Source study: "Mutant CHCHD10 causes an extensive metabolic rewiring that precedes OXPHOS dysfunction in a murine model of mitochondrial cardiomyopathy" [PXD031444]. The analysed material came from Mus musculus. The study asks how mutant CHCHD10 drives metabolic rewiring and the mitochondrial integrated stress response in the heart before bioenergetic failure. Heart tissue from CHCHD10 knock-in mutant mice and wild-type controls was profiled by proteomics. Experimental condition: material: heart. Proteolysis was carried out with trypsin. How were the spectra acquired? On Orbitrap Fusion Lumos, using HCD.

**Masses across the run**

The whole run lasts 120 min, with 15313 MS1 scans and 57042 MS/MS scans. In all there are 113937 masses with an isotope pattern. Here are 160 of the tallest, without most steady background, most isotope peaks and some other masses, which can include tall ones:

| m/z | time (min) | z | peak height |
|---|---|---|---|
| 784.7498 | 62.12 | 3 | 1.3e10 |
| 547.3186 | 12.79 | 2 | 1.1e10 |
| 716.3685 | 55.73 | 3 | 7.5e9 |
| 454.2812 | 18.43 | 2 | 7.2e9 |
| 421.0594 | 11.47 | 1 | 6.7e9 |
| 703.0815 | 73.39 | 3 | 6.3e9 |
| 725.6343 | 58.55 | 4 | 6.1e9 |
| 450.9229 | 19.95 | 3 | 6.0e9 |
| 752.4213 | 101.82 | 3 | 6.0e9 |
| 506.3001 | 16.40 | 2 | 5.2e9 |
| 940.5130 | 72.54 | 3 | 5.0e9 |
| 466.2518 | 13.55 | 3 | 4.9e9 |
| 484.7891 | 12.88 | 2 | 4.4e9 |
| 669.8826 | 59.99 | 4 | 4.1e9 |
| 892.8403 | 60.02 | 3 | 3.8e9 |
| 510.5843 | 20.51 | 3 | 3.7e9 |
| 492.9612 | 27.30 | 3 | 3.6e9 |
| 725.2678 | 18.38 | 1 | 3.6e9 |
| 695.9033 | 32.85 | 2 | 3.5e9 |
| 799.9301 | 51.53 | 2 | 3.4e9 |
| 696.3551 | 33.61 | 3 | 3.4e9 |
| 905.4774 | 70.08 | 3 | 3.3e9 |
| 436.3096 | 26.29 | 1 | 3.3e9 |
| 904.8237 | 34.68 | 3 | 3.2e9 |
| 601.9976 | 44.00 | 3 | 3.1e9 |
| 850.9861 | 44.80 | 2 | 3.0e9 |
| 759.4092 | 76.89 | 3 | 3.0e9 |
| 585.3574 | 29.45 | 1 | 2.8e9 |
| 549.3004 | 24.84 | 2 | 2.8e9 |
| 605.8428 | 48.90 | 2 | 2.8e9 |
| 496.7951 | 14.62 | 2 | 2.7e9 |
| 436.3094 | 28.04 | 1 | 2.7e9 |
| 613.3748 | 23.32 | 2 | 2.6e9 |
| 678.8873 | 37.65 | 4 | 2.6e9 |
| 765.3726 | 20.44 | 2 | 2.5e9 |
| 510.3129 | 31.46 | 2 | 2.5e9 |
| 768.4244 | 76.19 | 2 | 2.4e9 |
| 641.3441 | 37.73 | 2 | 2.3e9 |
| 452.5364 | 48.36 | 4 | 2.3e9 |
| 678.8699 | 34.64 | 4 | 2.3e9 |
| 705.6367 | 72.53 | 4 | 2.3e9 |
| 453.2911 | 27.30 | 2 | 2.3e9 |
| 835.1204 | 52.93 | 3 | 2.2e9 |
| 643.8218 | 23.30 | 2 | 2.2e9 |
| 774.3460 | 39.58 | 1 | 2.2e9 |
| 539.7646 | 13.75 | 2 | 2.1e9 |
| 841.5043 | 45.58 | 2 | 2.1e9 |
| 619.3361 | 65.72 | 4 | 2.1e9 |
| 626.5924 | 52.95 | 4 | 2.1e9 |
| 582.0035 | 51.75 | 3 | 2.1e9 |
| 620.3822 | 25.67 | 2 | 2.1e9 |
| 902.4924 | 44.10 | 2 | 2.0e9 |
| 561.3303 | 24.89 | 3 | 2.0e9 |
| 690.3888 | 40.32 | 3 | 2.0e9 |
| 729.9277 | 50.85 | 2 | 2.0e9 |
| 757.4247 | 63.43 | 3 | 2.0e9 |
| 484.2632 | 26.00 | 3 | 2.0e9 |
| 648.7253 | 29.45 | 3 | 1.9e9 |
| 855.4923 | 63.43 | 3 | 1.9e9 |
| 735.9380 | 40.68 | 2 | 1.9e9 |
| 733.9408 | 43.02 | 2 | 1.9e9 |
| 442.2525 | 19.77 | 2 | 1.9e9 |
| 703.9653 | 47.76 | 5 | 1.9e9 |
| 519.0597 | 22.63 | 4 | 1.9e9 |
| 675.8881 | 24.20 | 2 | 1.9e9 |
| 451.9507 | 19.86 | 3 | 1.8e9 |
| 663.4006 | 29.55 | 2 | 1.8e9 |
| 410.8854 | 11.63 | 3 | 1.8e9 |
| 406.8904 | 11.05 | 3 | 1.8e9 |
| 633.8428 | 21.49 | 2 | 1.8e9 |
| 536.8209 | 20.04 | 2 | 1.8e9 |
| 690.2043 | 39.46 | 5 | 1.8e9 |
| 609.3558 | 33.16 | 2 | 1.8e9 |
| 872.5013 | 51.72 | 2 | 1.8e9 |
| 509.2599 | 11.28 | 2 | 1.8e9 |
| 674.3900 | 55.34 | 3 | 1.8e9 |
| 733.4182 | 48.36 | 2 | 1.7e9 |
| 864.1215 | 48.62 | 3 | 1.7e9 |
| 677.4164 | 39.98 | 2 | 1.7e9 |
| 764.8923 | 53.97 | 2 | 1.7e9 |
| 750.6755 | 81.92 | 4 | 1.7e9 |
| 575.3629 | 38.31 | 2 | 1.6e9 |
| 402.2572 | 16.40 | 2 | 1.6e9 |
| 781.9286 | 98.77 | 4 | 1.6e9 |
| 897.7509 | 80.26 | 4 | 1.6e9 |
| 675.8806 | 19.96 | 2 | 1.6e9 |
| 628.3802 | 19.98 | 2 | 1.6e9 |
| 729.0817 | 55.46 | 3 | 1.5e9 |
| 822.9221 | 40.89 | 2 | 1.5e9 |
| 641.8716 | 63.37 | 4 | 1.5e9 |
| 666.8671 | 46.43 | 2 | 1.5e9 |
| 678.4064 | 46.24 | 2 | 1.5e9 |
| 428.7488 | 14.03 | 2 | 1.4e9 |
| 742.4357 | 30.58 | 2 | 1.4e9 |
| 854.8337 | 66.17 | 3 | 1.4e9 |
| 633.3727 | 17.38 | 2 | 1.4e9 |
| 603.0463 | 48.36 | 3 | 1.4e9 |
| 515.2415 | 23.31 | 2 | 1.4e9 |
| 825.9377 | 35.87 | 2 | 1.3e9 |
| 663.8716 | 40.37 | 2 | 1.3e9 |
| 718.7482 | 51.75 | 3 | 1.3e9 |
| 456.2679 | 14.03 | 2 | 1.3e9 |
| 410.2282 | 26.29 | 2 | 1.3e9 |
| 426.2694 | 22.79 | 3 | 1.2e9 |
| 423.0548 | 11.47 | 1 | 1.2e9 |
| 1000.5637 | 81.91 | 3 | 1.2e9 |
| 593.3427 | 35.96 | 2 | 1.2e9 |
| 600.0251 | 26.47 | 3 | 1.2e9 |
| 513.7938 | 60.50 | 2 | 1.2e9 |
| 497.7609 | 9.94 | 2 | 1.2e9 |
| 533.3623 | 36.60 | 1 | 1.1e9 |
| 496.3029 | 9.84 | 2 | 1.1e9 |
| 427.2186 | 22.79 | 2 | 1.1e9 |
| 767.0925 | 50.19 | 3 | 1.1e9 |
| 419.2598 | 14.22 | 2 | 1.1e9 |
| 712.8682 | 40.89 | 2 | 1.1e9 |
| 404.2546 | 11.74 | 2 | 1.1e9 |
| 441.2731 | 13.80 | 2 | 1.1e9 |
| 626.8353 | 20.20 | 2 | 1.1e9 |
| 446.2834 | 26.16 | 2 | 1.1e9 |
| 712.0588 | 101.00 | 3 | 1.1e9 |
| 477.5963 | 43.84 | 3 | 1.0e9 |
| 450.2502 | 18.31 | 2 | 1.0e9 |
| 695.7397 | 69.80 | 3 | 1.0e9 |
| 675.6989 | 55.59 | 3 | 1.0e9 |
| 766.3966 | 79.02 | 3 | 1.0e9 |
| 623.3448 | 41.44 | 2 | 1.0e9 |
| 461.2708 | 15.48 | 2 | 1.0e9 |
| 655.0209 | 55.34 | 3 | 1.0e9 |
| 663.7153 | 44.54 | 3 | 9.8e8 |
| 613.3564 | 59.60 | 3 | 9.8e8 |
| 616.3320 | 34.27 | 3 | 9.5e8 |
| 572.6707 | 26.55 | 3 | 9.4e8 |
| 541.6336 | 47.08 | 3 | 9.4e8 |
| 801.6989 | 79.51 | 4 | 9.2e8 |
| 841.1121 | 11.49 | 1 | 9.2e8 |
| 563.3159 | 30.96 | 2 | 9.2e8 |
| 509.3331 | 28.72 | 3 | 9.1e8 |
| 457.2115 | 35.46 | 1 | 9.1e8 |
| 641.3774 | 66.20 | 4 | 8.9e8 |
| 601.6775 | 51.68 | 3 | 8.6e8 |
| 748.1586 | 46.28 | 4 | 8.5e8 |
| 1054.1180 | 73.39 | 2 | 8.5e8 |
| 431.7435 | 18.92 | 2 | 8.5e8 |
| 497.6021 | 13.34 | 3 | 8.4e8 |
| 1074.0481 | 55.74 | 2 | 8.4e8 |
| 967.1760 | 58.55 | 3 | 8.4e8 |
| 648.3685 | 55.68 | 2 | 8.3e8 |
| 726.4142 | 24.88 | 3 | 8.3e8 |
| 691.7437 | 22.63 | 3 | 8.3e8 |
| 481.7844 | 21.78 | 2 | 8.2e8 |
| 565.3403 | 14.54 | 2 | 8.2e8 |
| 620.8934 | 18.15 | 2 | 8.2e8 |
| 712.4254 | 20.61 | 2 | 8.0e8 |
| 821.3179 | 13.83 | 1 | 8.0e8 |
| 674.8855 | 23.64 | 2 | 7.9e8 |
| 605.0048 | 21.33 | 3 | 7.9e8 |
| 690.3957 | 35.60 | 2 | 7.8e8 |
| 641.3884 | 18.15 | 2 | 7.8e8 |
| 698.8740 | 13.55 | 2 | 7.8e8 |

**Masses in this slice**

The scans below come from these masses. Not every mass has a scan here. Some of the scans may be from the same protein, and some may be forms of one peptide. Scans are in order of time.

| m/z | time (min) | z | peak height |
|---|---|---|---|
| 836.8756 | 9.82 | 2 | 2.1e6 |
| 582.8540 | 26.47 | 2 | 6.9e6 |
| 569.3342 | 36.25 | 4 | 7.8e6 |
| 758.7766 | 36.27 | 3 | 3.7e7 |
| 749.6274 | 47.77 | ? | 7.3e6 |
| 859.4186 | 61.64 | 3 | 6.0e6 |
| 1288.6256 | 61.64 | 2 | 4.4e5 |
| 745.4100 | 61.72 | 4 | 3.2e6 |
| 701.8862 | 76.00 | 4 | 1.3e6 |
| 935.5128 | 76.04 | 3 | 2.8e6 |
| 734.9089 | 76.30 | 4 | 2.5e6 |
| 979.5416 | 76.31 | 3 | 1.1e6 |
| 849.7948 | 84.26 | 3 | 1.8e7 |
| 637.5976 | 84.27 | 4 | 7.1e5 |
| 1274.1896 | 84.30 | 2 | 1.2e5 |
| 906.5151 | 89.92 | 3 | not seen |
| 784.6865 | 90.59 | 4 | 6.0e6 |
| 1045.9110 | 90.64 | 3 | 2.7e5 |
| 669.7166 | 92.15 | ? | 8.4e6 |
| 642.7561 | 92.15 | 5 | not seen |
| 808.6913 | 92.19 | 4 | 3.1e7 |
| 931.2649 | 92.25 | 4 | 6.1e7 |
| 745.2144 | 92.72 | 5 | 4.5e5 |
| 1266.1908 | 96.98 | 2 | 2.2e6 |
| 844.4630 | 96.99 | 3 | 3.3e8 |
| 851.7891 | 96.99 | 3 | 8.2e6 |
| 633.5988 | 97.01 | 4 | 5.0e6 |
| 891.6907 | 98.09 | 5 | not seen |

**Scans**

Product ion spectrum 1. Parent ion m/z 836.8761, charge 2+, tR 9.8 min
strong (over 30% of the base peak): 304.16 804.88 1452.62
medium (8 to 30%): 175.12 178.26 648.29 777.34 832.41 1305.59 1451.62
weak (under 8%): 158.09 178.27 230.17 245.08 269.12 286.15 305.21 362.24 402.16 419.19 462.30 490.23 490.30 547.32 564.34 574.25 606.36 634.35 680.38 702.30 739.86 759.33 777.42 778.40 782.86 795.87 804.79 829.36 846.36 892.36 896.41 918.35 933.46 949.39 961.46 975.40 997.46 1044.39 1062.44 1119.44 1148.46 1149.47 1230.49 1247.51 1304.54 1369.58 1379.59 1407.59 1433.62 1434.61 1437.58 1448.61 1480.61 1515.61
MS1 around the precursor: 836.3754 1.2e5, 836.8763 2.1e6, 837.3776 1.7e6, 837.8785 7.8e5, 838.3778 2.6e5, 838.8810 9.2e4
Peptide candidates: {"(tmtpro)-GQGSM(ox)DEGTADER": "high, 99%"}
Source protein: Lysosome membrane protein 2 (Scarb2, O35114)
What each peak is: 804.88 prec-CH4SO++, 304.16 y2+, 777.34 y7+, 1305.59 b11-CH4SO+, 175.12 y1+, 648.29 y6+, 832.41 b6-CH4SO+, 490.30 b2+, 462.30 a2+, 362.24 b1+, 606.36 a4+, 634.35 b4+, 961.46 b7-CH4SO+, 547.32 b3+, 892.36 y8+, 759.33 y7-H2O+, 1369.58 b11+, 286.15 y2-H2O+, 896.41 b6+, 158.09 y1-NH3+, 975.40 y9-CH4SO+, 402.16 y3-NH3+, 305.21 tag ion, 1480.61 b12-H2O+, 419.19 y3+, 1247.51 y12-CH4SO+, 490.23 y4+, 1062.44 y10-CH4SO+, 574.25 y5-NH3+

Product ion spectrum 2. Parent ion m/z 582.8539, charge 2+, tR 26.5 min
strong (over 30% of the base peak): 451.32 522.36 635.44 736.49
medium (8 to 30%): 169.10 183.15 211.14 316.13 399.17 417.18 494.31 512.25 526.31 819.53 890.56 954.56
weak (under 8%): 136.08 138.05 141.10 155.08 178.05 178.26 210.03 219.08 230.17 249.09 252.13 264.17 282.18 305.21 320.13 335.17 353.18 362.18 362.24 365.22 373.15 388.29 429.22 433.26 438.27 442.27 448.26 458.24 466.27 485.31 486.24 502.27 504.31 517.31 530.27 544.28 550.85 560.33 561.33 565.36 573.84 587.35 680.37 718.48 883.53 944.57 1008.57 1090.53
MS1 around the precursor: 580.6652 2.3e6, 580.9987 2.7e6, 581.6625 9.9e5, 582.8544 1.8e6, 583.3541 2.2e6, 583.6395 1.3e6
Peptide candidates: {"IPAM(ox)TIAK(tmtpro)": "high, 99%"}
Source protein: 60 kDa heat shock protein, mitochondrial (Hspd1, P63038)
What each peak is: 522.36 y2+, 451.32 y1+, 635.44 y3+, 736.49 y4+, 316.13 int PAM(ox), 494.31 y7-CH4SO++, 890.56 y6-CH4SO+, 819.53 y5-CH4SO+, 169.10 int PA, 417.18 int PAM(ox)T, 526.31 y7++, 512.25 b5-H2O+, 211.14 b2+, 183.15 a2+, 954.56 y6+, 530.27 b5+, 282.18 b3+, 502.27 a5+, 550.85 prec-CH4SO++, 883.53 y5+, 429.22 b4+, 141.10 int PA-CO, 365.22 b4-CH4SO+, 249.09 int M(ox)T, 305.21 tag ion, 517.31 y7-H2O++, 219.08 int AM(ox), 433.26 y5-H2O++, 466.27 b5-CH4SO+, 718.48 y4-H2O+, 362.18 int M(ox)TI, 320.13 int AM(ox)T, 264.17 b3-H2O+, 442.27 y5++, 573.84 prec-H2O++

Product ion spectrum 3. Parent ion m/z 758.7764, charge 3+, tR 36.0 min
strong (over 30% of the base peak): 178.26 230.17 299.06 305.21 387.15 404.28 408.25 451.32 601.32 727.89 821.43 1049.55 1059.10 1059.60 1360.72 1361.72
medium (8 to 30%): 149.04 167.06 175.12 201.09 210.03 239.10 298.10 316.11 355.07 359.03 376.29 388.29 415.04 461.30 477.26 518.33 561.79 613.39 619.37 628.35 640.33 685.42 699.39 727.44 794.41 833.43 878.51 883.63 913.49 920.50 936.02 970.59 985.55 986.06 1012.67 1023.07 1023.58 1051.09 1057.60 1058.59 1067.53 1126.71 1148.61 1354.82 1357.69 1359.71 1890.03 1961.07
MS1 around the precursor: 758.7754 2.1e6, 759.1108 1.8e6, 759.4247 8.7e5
Peptide candidates: {"(tmtpro)-VGGTSDVEVNEK(tmtpro)K(tmtpro)": "high, 99%"}
Source protein: 60 kDa heat shock protein, mitochondrial (Hspd1, P63038)
What each peak is: 305.21 tag ion, 451.32 y1+, 821.43 b6+, 404.28 b1+, 1049.55 b8+, 376.29 a1+, 1126.71 y4+, 920.50 b7+, 461.30 b2+, 936.02 y12++, 1148.61 b9+, 619.37 b4+, 613.39 y5++, 883.63 y2+, 518.33 b3+, 727.44 y7++, 1354.82 y6+, 1012.67 y3+

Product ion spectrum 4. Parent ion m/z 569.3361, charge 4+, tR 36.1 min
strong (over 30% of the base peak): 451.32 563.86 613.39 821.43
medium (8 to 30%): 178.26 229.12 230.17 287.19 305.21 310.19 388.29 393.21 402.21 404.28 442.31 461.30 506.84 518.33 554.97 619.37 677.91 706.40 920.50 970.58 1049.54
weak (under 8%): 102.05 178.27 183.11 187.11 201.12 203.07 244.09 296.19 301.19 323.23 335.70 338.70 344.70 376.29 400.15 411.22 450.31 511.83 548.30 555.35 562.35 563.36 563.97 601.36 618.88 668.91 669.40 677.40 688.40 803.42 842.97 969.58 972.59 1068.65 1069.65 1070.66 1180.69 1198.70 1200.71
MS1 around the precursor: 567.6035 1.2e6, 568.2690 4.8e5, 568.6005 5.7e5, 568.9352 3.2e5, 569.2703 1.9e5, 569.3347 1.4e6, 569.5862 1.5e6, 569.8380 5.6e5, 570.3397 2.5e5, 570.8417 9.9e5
The same neutral mass as scan 3, at another charge and at about the same time. Recurring here: scan 3's b2+, b3+, b4+, b6+, b7+, b8+, y1+ and y5++.
Peptide candidates: {"(tmtpro)-VGGTSDVEVNEK(tmtpro)K(tmtpro)": "high, 99%"}
Source protein: 60 kDa heat shock protein, mitochondrial (Hspd1, P63038)
What each peak is: 821.43 b6+, 563.86 y4++, 451.32 y1+, 613.39 y5++, 404.28 b1+, 677.91 y6++, 442.31 y2++, 506.84 y3++, 518.33 b3+, 1049.54 b8+, 619.37 b4+, 305.21 tag ion, 920.50 b7+, 461.30 b2+, 229.12 int VE, 706.40 b5+, 669.40 y6-NH3++, 201.12 int VE-CO, 668.91 y6-H2O++, 688.40 b5-H2O+, 601.36 b4-H2O+, 803.42 b6-H2O+, 376.29 a1+, 102.05 immonium E, 555.35 y4-NH3++, 203.07 int SD, 562.35 int EK(tmtpro), 244.09 int NE

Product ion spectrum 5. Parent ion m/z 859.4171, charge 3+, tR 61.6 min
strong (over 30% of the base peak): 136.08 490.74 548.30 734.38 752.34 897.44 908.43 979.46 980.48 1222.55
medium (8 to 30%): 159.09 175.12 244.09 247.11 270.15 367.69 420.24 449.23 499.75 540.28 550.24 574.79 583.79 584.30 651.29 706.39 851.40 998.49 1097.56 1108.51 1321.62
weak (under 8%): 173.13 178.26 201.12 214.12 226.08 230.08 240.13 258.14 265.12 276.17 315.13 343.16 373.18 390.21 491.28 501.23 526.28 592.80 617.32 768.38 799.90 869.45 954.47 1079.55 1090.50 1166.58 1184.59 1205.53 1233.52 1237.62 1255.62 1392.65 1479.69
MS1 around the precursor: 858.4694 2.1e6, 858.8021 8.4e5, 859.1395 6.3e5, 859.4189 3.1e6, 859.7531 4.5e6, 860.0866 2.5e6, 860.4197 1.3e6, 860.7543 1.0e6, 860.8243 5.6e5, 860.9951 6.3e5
Peptide candidates: {"(tmtpro)-DAGWYTVSAVNEAGVTTC(cam)NTR": "high, 99%"}
Source protein: Myotilin (Myot, Q9JIF9)
What each peak is: 734.38 b4+, 980.48 b6-H2O+, 897.44 b5+, 908.43 y8+, 136.08 immonium Y, 752.34 y6+, 979.46 y9+, 548.30 b3+, 1222.55 y11+, 998.49 b6+, 706.39 a4+, 247.11 int YT-H2O, 1108.51 y10+, 651.29 y5+, 244.09 int NE, 159.09 immonium W, 1321.62 y12+, 175.12 y1+, 851.40 y7+, 420.24 b1+, 1097.56 b7+, 550.24 y4+, 491.28 b2+, 1166.58 b8-H2O+, 1479.69 y14+, 869.45 a5+, 1205.53 y11-NH3+, 173.13 int TV-CO, 1237.62 b9-H2O+, 1079.55 b7-H2O+, 265.12 int YT, 390.21 y3+, 1184.59 b8+, 276.17 y2+, 1255.62 b9+, 373.18 y3-NH3+, 214.12 int VN, 343.16 int VNE, 226.08 int NE-H2O, 1392.65 y13+, 258.14 int VSA, 240.13 int VSA-H2O, 201.12 int TV, 315.13 int NEA, 1090.50 y10-H2O+

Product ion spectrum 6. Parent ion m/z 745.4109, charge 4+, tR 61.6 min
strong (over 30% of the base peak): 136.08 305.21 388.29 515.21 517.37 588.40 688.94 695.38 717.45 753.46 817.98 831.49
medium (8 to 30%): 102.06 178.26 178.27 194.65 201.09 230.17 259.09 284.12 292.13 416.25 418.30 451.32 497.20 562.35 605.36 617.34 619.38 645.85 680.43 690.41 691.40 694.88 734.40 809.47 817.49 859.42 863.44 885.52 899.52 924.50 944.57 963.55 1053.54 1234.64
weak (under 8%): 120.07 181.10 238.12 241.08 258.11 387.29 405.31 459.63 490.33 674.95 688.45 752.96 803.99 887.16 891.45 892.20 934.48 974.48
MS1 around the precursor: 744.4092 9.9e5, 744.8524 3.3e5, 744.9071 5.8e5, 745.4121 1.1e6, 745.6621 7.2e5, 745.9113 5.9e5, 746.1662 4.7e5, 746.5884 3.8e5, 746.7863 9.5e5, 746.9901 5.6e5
Peptide candidates: {"(tmtpro)-LVAENLK(tmtpro)EEYQEDGK(tmtpro)EAT": "high, 99%"}
Source protein: Anoctamin-10 (Ano10, Q8BH79)
What each peak is: 817.98 b9++, 831.49 b5+, 688.94 b7++, 753.46 b8++, 517.37 b2+, 588.40 b3+, 305.21 tag ion, 136.08 immonium Y, 717.45 b4+, 418.30 b1+, 734.40 int EDGK(tmtpro), 924.50 y6+, 809.47 y5+, 562.35 int K(tmtpro)E, 899.52 b10++, 944.57 b6+, 102.06 y1-H2O+, 619.38 int GK(tmtpro)E, 292.13 int YQ, 691.40 int K(tmtpro)EE, 680.43 b7-NH3++, 1053.54 y7+, 605.36 int DGK(tmtpro), 963.55 b11++, 259.09 int EE, 690.41 int GK(tmtpro)EA, 201.09 int AE, 490.33 int GK(tmtpro), 887.16 b15+++, 241.08 int EE-H2O, 258.11 int QE, 120.07 y1+

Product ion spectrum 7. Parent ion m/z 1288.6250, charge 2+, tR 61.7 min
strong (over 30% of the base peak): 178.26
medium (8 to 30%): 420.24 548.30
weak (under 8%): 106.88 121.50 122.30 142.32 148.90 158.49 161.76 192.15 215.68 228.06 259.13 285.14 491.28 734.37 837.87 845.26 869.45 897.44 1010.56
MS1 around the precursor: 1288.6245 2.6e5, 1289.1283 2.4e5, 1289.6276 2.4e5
Same neutral mass as scan 5, in a different charge state and at about the same time. The peaks in common include that scan's b1+, b2+, b3+, b4+ and b5+.
Peptide candidates: {"(tmtpro)-DAGWYTVSAVNEAGVTTC(cam)NTR": "fairly high, 90%"}
Source protein: Myotilin (Myot, Q9JIF9)
What each peak is: 420.24 b1+, 548.30 b3+, 491.28 b2+, 734.37 b4+, 869.45 a5+, 897.44 b5+

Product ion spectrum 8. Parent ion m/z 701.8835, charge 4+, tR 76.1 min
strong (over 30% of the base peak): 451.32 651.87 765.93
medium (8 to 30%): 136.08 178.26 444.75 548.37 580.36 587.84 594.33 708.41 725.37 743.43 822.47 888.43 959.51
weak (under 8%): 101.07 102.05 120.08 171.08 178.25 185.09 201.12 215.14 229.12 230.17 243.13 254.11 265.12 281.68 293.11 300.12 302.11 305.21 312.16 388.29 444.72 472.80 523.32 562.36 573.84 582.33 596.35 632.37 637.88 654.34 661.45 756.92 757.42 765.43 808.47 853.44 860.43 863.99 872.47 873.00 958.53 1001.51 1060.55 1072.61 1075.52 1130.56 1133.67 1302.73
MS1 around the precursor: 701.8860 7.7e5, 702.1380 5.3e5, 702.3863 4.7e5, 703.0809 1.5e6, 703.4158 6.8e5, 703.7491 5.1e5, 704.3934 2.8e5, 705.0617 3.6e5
Peptide candidates: {"(tmtpro)-RIQEITEQLDITTSEYEK(tmtpro)": "high, 99%"}
Source protein: 60 kDa heat shock protein, mitochondrial (Hspd1, P63038)
What each peak is: 765.93 b10++, 451.32 y1+, 651.87 b8++, 580.36 y2+, 136.08 immonium Y, 743.43 y3+, 587.84 b7++, 708.41 b9++, 822.47 b11++, 959.51 y5+, 863.99 b12-H2O++, 562.36 y2-H2O+, 873.00 b12++, 305.21 tag ion, 872.47 y4+, 757.42 b10-NH3++, 102.05 immonium E, 523.32 b6++, 472.80 b5++, 201.12 int LD-CO, 229.12 int LD, 958.53 b14-NH3++, 215.14 int IT, 1060.55 y6+, 756.92 b10-H2O++, 265.12 int EY-CO, 293.11 int EY, 281.68 y2-H2O++, 1302.73 b8+, 243.13 int EI, 101.07 immonium Q

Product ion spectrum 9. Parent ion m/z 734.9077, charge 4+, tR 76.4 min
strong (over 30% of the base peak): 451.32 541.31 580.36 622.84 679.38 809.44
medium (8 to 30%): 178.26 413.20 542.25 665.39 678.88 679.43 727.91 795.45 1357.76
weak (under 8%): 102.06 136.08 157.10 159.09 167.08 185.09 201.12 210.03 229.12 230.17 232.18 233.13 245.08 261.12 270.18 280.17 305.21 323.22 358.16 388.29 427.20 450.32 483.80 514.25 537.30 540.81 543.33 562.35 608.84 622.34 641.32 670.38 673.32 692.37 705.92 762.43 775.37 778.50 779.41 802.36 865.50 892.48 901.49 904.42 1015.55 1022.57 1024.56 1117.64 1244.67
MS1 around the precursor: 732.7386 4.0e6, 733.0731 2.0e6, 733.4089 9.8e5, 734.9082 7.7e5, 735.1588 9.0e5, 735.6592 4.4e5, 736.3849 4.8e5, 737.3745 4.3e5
Peptide candidates: {"(tmtpro)-NK(tmtpro)DDYIPYPSIDEVVEK(tmtpro)": "high, 99%"}
Source protein: Rap1 GTPase-activating protein 2 (Rap1gap2, Q5SVL6)
What each peak is: 679.38 b6++, 580.36 y2+, 622.84 b5++, 809.44 b8++, 451.32 y1+, 541.31 b4++, 413.20 int PSID, 679.43 y3+, 1357.76 b6+, 727.91 b7++, 542.25 int PSIDE, 892.48 b10-H2O++, 261.12 int PY, 201.12 int SI, 245.08 int DE, 136.08 immonium Y, 229.12 int ID, 778.50 y4+, 305.21 tag ion, 185.09 int PS, 562.35 y2-H2O+, 670.38 b6-H2O++, 901.49 b10++, 233.13 int PY-CO, 1022.57 y6+, 483.80 b3++, 358.16 int IDE, 673.32 int PYPSID, 1244.67 b5+, 167.08 int PS-H2O, 1015.55 b12++, 157.10 int PS-CO, 641.32 int PSIDEV, 1117.64 y7-H2O+, 102.06 immonium E

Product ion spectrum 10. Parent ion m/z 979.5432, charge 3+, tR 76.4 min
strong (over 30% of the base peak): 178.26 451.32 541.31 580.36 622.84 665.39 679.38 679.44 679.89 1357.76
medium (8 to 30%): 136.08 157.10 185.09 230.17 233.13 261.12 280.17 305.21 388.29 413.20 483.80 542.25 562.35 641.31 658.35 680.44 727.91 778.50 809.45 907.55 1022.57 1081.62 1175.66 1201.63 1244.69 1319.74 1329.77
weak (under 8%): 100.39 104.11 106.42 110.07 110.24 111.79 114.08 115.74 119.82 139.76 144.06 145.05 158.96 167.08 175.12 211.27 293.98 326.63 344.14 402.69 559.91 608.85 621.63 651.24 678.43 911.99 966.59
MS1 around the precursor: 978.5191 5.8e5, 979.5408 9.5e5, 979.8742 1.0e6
Same neutral mass as scan 9, in a different charge state and at about the same time. Recurring here: that scan's b6+, b6++, b7++, b8++, y1+, y2+, y4+ and y6+.
Peptide candidates: {"(tmtpro)-NK(tmtpro)DDYIPYPSIDEVVEK(tmtpro)": "high, 99%"}
Source protein: Rap1 GTPase-activating protein 2 (Rap1gap2, Q5SVL6)
What each peak is: 541.31 b4++, 622.84 b5++, 679.38 b6++, 580.36 y2+, 451.32 y1+, 1357.76 b6+, 1244.69 b5+, 483.80 b3++, 542.25 int PSIDE, 1081.62 b4+, 413.20 int PSID, 233.13 int PY-CO, 778.50 y4+, 1022.57 y6+, 185.09 int PS, 809.45 b8++, 1319.74 y9+, 305.21 tag ion, 562.35 y2-H2O+, 261.12 int PY, 727.91 b7++, 907.55 y5+, 1329.77 a6+, 157.10 int PS-CO, 136.08 immonium Y, 641.31 int PSIDEV, 966.59 b3+, 167.08 int PS-H2O, 344.14 int DEV

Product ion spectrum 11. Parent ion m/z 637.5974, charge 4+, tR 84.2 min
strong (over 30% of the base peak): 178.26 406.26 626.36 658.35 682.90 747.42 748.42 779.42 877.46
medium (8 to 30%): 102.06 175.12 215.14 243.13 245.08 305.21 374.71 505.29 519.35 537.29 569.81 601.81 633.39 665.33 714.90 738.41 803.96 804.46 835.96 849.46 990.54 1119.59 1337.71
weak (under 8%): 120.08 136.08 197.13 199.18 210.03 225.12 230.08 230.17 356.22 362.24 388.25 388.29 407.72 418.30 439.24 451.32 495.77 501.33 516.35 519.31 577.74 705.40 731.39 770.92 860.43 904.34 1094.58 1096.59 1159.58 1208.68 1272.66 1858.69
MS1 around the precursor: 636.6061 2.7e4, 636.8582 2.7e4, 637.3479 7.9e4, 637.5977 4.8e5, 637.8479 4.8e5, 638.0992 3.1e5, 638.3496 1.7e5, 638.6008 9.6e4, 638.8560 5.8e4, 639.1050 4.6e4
Peptide candidates: {"(tmtpro)-TLNDELEIIEGM(ox)K(tmtpro)FDR": "high, 99%"}
Source protein: 60 kDa heat shock protein, mitochondrial (Hspd1, P63038)
What each peak is: 877.46 b5+, 748.42 b4+, 626.36 y8-CH4SO++, 747.42 y10-CH4SO++, 406.26 b1+, 682.90 y9-CH4SO++, 658.35 y8++, 779.42 y10++, 519.35 b2+, 633.39 b3+, 537.29 y6++, 1119.59 b7+, 714.90 y9++, 175.12 y1+, 102.06 immonium E, 243.13 int EL, 601.81 y7++, 569.81 y7-CH4SO++, 505.29 y6-CH4SO++, 804.46 y11-CH4SO++ isotope, 245.08 int DE, 990.54 b6+, 215.14 int EL-CO, 803.96 y11-CH4SO++, 835.96 y11++, 305.21 tag ion, 849.46 a5+, 439.24 y8+++, 860.43 b5-NH3+, 230.08 int ND, 731.39 b4-NH3+, 225.12 int EL-H2O, 120.08 immonium F, 501.33 b2-H2O+, 356.22 int LEI

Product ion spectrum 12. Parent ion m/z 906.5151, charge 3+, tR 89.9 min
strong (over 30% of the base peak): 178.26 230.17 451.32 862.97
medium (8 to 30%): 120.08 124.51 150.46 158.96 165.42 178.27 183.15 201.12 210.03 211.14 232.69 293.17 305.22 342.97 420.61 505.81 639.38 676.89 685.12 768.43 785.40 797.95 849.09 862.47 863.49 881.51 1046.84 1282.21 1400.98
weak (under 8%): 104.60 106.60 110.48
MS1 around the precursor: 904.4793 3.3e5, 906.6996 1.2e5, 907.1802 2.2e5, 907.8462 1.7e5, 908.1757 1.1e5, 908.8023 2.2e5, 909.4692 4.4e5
Peptide candidates: {"(tmtpro)-DGK(tmtpro)TLNDELEIIEGMK(tmtpro)": "high, 99%"}
Source protein: 60 kDa heat shock protein, mitochondrial (Hspd1, P63038)
What each peak is: 451.32 y1+, 305.22 tag ion, 676.89 b7++, 797.95 b9++, 768.43 y4+, 881.51 y5+, 862.47 b10++, 505.81 b4++, 639.38 y3+

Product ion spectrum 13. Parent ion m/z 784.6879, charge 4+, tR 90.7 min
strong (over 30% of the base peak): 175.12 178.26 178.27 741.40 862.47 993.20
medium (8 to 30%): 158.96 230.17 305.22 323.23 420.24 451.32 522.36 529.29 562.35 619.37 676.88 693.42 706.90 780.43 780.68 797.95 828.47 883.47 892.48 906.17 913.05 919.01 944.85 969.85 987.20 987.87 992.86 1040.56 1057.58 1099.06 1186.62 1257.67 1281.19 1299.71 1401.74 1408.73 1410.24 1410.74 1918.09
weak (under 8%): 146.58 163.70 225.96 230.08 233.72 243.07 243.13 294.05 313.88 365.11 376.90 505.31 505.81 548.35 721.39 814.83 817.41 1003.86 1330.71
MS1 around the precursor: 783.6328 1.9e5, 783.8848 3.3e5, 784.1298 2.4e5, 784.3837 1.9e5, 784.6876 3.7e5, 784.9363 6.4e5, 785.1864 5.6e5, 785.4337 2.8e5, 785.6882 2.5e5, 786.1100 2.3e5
Against scan 12, the neutral mass is about 418.20 Da heavier. Recurring here: that scan's b4++, b7++, b9++ and b10++. Moved by the same mass: that scan's y3+ to 1057.58 (y6+ here), y4+ to 1186.62 (y7+ here), y5+ to 1299.71 (y8+ here).
Peptide candidates: {"(tmtpro)-DGK(tmtpro)TLNDELEIIEGMK(tmtpro)FDR": "high, 99%"}
Source protein: 60 kDa heat shock protein, mitochondrial (Hspd1, P63038)
What each peak is: 862.47 b10++, 175.12 y1+, 741.40 b8++, 676.88 b7++, 420.24 b1+, 919.01 b11++, 987.87 b18+++, 706.90 y9++, 797.95 b9++, 780.43 prec-NH3++++, 529.29 y6++, 1299.71 y8+, 892.48 y12++, 1057.58 y6+, 305.22 tag ion, 562.35 b5++, 780.68 prec-NH3++++ isotope, 1186.62 y7+, 883.47 y12-H2O++, 906.17 y18+++, 619.37 b6++, 1040.56 y6-NH3+, 505.81 b4++, 243.13 int EL, 230.08 int ND

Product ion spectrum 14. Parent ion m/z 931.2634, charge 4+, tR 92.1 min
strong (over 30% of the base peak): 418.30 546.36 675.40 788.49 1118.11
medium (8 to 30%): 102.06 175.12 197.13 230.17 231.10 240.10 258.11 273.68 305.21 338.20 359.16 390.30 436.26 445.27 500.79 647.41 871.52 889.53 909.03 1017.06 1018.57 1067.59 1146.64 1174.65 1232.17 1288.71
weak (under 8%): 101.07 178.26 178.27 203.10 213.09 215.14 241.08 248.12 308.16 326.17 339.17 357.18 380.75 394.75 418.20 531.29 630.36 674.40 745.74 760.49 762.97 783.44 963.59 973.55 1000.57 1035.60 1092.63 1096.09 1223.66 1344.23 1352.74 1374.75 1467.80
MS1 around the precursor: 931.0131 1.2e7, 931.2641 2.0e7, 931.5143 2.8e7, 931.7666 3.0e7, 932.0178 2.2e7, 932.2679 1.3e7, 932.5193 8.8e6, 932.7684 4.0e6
Peptide candidates: {"(tmtpro)-IQEITEQLDITTSEYEK(tmtpro)EK(tmtpro)LNER": "high, 99%"}
Source protein: 60 kDa heat shock protein, mitochondrial (Hspd1, P63038)
What each peak is: 675.40 b3+, 788.49 b4+, 418.30 b1+, 546.36 b2+, 1118.11 y13++, 1232.17 y15++, 889.53 b5+, 1018.57 b6+, 1174.65 y14++, 1067.59 y12++, 1146.64 b7+, 231.10 int TE, 1288.71 y16++, 871.52 b5-H2O+, 1017.06 y11++, 258.11 int QE, 175.12 y1+, 390.30 a1+, 240.10 int QE-H2O, 359.16 int TEQ, 305.21 tag ion, 909.03 y9++, 102.06 immonium E, 197.13 int IT-H2O, 647.41 a3+, 1374.75 b9+, 357.18 int QLD, 963.59 y5+, 101.07 immonium Q, 973.55 y10++, 1000.57 b6-H2O+, 783.44 y14+++, 762.97 y7++, 203.10 int TT, 760.49 a4+, 531.29 y4+, 1223.66 y15-NH3++, 418.20 y3+, 745.74 y13+++, 215.14 int IT, 1344.23 y17-NH3++, 213.09 int TE-H2O, 1352.74 y17++, 1092.63 y6+, 1467.80 y19++

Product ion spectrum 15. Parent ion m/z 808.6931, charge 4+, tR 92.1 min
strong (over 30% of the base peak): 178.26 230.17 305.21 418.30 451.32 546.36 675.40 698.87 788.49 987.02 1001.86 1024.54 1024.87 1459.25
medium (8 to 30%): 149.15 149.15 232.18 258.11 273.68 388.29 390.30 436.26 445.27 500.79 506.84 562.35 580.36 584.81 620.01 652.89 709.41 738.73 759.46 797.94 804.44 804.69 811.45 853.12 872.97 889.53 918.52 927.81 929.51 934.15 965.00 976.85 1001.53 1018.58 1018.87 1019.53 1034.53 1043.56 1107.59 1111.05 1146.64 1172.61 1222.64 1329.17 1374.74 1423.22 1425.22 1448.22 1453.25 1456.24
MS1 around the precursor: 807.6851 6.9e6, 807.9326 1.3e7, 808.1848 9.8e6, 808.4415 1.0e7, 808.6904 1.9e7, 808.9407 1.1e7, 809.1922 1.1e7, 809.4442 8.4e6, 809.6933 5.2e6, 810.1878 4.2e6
Peptide candidates: none found

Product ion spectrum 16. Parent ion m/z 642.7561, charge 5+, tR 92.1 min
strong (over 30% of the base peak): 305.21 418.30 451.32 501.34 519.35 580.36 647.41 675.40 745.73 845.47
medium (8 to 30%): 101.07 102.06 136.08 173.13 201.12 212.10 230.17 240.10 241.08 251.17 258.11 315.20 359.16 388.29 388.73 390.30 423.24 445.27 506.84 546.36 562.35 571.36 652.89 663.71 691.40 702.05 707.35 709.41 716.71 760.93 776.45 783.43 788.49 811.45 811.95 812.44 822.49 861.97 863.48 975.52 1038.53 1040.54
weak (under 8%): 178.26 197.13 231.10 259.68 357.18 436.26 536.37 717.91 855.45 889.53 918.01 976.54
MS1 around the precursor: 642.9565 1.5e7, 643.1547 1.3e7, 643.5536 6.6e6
Compared with scan 14, the neutral mass is about 512.28 Da lighter. The peaks in common include that scan's b1+, b2+, b3+, b4+ and b5+. Moved by the same mass, divided by the ion's charge: that scan's y5+ to 451.32 (y1+ here), y6+ to 580.36 (y2+ here), y7++ to 506.84 (y3++ here), y9++ to 652.89 (y5++ here), y11++ to 760.93 (y7++ here).
Peptide candidates: {"(tmtpro)-IQEITEQLDITTSEYEK(tmtpro)EK(tmtpro)": "fairly high, 90%"}
Source protein: 60 kDa heat shock protein, mitochondrial (Hspd1, P63038)
What each peak is: 418.30 b1+, 675.40 b3+, 451.32 y1+, 580.36 y2+, 647.41 a3+, 305.21 tag ion, 506.84 y3++, 546.36 b2+, 102.06 immonium E, 652.89 y5++, 788.49 b4+, 101.07 immonium Q, 562.35 y2-H2O+, 571.36 y4++, 390.30 a1+, 136.08 immonium Y, 760.93 y7++, 258.11 int QE, 359.16 int TEQ, 861.97 y9++, 811.95 y8++ isotope, 240.10 int QE-H2O, 691.40 int EK(tmtpro)E, 811.45 y8++, 231.10 int TE, 357.18 int QLD, 889.53 b5+

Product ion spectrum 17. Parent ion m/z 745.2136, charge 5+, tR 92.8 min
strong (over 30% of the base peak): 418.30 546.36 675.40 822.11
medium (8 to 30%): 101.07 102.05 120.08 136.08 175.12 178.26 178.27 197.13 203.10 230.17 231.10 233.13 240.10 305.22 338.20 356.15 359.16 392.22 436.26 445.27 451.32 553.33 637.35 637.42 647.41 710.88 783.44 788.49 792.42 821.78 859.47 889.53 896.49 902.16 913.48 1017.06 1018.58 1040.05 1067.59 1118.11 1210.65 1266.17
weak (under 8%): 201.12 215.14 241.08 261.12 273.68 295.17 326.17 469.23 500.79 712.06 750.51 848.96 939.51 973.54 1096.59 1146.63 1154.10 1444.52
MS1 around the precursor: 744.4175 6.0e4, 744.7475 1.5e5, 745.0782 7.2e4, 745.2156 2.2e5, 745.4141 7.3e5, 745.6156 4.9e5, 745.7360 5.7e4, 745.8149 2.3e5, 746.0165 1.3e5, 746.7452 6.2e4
Same neutral mass as scan 14, in a different charge state. Shared peaks include scan 14's b6+, b7+, y1+, y10++, y11++, y12++, y13++ and y14+++.
Peptide candidates: {"(tmtpro)-IQEITEQLDITTSEYEK(tmtpro)EK(tmtpro)LNER": "high, 99%"}
Source protein: 60 kDa heat shock protein, mitochondrial (Hspd1, P63038)
What each peak is: 675.40 b3+, 822.11 y15+++ isotope, 418.30 b1+, 546.36 b2+, 788.49 b4+, 821.78 y15+++, 783.44 y14+++, 136.08 immonium Y, 197.13 int IT-H2O, 889.53 b5+, 647.41 a3+, 1017.06 y11++, 102.05 immonium E, 359.16 int TEQ, 101.07 immonium Q, 231.10 int TE, 1118.11 y13++, 859.47 y16+++, 1067.59 y12++, 175.12 y1+, 203.10 int TT, 1018.58 b6+, 902.16 y17+++, 305.22 tag ion, 215.14 int IT, 973.54 y10++, 1146.63 b7+, 712.06 y12+++

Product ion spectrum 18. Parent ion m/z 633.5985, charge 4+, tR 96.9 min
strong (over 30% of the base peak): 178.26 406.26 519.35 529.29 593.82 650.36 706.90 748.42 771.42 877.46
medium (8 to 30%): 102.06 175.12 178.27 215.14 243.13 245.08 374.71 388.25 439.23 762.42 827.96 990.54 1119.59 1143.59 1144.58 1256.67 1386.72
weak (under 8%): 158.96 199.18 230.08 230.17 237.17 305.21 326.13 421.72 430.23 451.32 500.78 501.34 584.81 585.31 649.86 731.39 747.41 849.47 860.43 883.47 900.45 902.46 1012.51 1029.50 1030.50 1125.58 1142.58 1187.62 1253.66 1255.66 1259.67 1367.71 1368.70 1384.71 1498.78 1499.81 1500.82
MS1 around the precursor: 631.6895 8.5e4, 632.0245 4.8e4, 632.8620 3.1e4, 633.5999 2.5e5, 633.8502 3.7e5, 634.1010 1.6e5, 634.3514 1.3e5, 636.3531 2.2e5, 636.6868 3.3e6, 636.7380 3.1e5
Compared with scan 11, the neutral mass is about 16.00 Da lighter. Shared peaks include that scan's b1+, b2+, b4+, b5+, b6+, b7+ and y1+. Moved by the same mass, divided by the ion's charge: scan 11's y6++ to 529.29, y7++ to 593.82, y8++ to 650.36, y9++ to 706.90, y10++ to 771.42.
Peptide candidates: {"(tmtpro)-TLNDELEIIEGMK(tmtpro)FDR": "high, 99%"}
Source protein: 60 kDa heat shock protein, mitochondrial (Hspd1, P63038)
What each peak is: 877.46 b5+, 771.42 y10++, 650.36 y8++, 748.42 b4+, 706.90 y9++, 593.82 y7++, 406.26 b1+, 529.29 y6++, 519.35 b2+, 175.12 y1+, 1119.59 b7+, 827.96 y11++, 243.13 int EL, 102.06 immonium E, 215.14 int EL-CO, 762.42 y10-H2O++, 990.54 b6+, 245.08 int DE, 849.47 a5+, 860.43 b5-NH3+, 230.08 int ND, 501.34 b2-H2O+, 305.21 tag ion, 731.39 b4-NH3+, 584.81 y7-H2O++, 500.78 y5++, 883.47 y12-H2O++

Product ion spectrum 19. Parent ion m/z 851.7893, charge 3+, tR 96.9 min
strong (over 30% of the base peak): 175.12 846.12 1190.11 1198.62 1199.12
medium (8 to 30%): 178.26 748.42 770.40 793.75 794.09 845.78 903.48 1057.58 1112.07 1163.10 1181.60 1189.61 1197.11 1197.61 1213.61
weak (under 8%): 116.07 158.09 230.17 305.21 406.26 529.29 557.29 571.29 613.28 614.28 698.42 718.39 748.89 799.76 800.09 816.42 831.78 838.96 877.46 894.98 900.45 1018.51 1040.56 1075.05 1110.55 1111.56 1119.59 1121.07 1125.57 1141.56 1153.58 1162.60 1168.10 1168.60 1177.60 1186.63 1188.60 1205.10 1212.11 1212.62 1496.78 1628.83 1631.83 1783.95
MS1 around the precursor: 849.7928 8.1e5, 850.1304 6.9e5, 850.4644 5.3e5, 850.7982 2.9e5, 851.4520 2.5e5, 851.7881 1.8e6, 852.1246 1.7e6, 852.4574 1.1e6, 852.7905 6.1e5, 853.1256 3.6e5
Peptide candidates: {"(tmtpro)-TLNDELEIIEGMK(tmtpro)FDR plus a sodium ion in place of a proton (+21.982 Da), site not determined": "low, 40%", "something unlisted": "low, 60%"}
Source protein: 60 kDa heat shock protein, mitochondrial (Hspd1, P63038), if the peptide is right
What each peak is: 175.12 y1+, 846.12 prec-NH3+++, 845.78 prec-H2O+++, 1057.58 y6+, 903.48 y12++, 748.42 b4+, 529.29 y6++, 1168.60 y7-H2O+, 406.26 b1+, 838.96 y11++, 877.46 b5+, 1141.56 b7+, 1496.78 b10+, 1186.63 y7+, 305.21 tag ion, 158.09 y1-NH3+, 1040.56 y6-NH3+

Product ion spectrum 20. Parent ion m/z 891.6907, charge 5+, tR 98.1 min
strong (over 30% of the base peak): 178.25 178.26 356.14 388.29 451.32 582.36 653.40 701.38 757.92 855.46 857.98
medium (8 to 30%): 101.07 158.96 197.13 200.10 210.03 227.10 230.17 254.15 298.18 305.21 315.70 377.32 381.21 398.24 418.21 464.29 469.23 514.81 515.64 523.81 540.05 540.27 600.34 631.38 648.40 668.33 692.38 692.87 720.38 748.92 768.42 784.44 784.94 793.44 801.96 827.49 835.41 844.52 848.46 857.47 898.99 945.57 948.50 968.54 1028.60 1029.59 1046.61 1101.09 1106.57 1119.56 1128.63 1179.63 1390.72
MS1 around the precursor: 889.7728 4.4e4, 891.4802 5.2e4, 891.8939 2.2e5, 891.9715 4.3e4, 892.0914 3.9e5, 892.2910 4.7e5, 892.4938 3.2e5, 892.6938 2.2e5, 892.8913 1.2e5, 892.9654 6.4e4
Peptide candidates: {"QSK(tmtpro)PVTTPEEIAQVATISANGDK(tmtpro)DIGNIISDAMK(tmtpro)": "fairly high, 90%"}
Source protein: 60 kDa heat shock protein, mitochondrial (Hspd1, P63038)
What each peak is: 451.32 y1+, 855.46 y5+, 582.36 y2+, 653.40 y3+, 857.98 b13++ isotope, 701.38 b10++, 356.14 int PEE, 757.92 b11++, 305.21 tag ion, 768.42 y4+, 857.47 b13++, 793.44 b12++, 1029.59 b7-NH3+, 968.54 y6+, 648.40 b3+, 784.94 b12-NH3++, 1046.61 b7+, 784.44 b12-H2O++, 227.10 int PE, 748.92 b11-H2O++, 692.87 b10-NH3++, 631.38 b3-NH3+, 844.52 b5+, 668.33 int PEEIAQ, 523.81 b7++, 848.46 b13-H2O++, 945.57 b6+, 200.10 int AQ, 298.18 int PVT, 1128.63 b19++, 469.23 int PEEI, 692.38 b10-H2O++, 315.70 b3-H2O++, 827.49 b5-NH3+, 514.81 b7-H2O++, 1028.60 b7-H2O+, 101.07 a1+, 197.13 int PV, 540.27 int PEEIA, 464.29 b6-H2O++, 398.24 int IGNI

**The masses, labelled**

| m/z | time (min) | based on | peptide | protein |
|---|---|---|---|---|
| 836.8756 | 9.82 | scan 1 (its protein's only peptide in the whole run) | (tmtpro)-GQGSM(ox)DEGTADER | Scarb2 (rests on one peptide) |
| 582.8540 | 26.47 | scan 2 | IPAM(ox)TIAK(tmtpro) | Hspd1 |
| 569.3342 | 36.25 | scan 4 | (tmtpro)-VGGTSDVEVNEK(tmtpro)K(tmtpro) | Hspd1 |
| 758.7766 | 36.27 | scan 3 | (tmtpro)-VGGTSDVEVNEK(tmtpro)K(tmtpro) | Hspd1 |
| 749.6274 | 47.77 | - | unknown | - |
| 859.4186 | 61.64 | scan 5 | (tmtpro)-DAGWYTVSAVNEAGVTTC(cam)NTR | Myot |
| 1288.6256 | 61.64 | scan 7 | (tmtpro)-DAGWYTVSAVNEAGVTTC(cam)NTR | Myot |
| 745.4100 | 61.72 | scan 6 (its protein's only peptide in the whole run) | (tmtpro)-LVAENLK(tmtpro)EEYQEDGK(tmtpro)EAT | Ano10 (rests on one peptide) |
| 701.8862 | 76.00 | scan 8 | (tmtpro)-RIQEITEQLDITTSEYEK(tmtpro) | Hspd1 |
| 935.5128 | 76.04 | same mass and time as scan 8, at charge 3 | (tmtpro)-RIQEITEQLDITTSEYEK(tmtpro) | Hspd1 |
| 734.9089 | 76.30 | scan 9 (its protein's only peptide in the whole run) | (tmtpro)-NK(tmtpro)DDYIPYPSIDEVVEK(tmtpro) | Rap1gap2 (rests on one peptide) |
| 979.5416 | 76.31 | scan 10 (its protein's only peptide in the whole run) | (tmtpro)-NK(tmtpro)DDYIPYPSIDEVVEK(tmtpro) | Rap1gap2 (rests on one peptide) |
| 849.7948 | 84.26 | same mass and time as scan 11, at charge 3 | (tmtpro)-TLNDELEIIEGM(ox)K(tmtpro)FDR | Hspd1 |
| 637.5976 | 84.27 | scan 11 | (tmtpro)-TLNDELEIIEGM(ox)K(tmtpro)FDR | Hspd1 |
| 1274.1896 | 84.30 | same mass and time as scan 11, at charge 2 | (tmtpro)-TLNDELEIIEGM(ox)K(tmtpro)FDR | Hspd1 |
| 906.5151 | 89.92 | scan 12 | (tmtpro)-DGK(tmtpro)TLNDELEIIEGMK(tmtpro) | Hspd1 |
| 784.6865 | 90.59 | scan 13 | (tmtpro)-DGK(tmtpro)TLNDELEIIEGMK(tmtpro)FDR | Hspd1 |
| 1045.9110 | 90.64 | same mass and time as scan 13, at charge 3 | (tmtpro)-DGK(tmtpro)TLNDELEIIEGMK(tmtpro)FDR | Hspd1 |
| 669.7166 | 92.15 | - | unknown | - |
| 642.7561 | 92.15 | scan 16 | (tmtpro)-IQEITEQLDITTSEYEK(tmtpro)EK(tmtpro) | Hspd1 |
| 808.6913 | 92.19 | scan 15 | unknown | - |
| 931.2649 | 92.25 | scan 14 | (tmtpro)-IQEITEQLDITTSEYEK(tmtpro)EK(tmtpro)LNER | Hspd1 |
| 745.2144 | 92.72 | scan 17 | (tmtpro)-IQEITEQLDITTSEYEK(tmtpro)EK(tmtpro)LNER | Hspd1 |
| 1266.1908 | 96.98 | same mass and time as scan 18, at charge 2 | (tmtpro)-TLNDELEIIEGMK(tmtpro)FDR | Hspd1 |
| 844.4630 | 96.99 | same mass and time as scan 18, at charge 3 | (tmtpro)-TLNDELEIIEGMK(tmtpro)FDR | Hspd1 |
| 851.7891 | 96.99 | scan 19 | (tmtpro)-TLNDELEIIEGMK(tmtpro)FDR + a sodium ion in place of a proton (+21.982 Da) (site open) (only a guess) | Hspd1, if the peptide is right |
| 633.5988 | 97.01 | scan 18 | (tmtpro)-TLNDELEIIEGMK(tmtpro)FDR | Hspd1 |
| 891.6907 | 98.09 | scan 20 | QSK(tmtpro)PVTTPEEIAQVATISANGDK(tmtpro)DIGNIISDAMK(tmtpro) | Hspd1 |

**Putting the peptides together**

- Scans 2, 3, 4, 8, 11, 12, 13, 14, 16, 17, 18 and 20: 9 peptides of 60 kDa heat shock protein, mitochondrial (Hspd1, P63038). These scans cover residues 158-191, 203-221, 370-393, 406-418 and 474-481 of its 573 residues. Scan 19 may belong here too.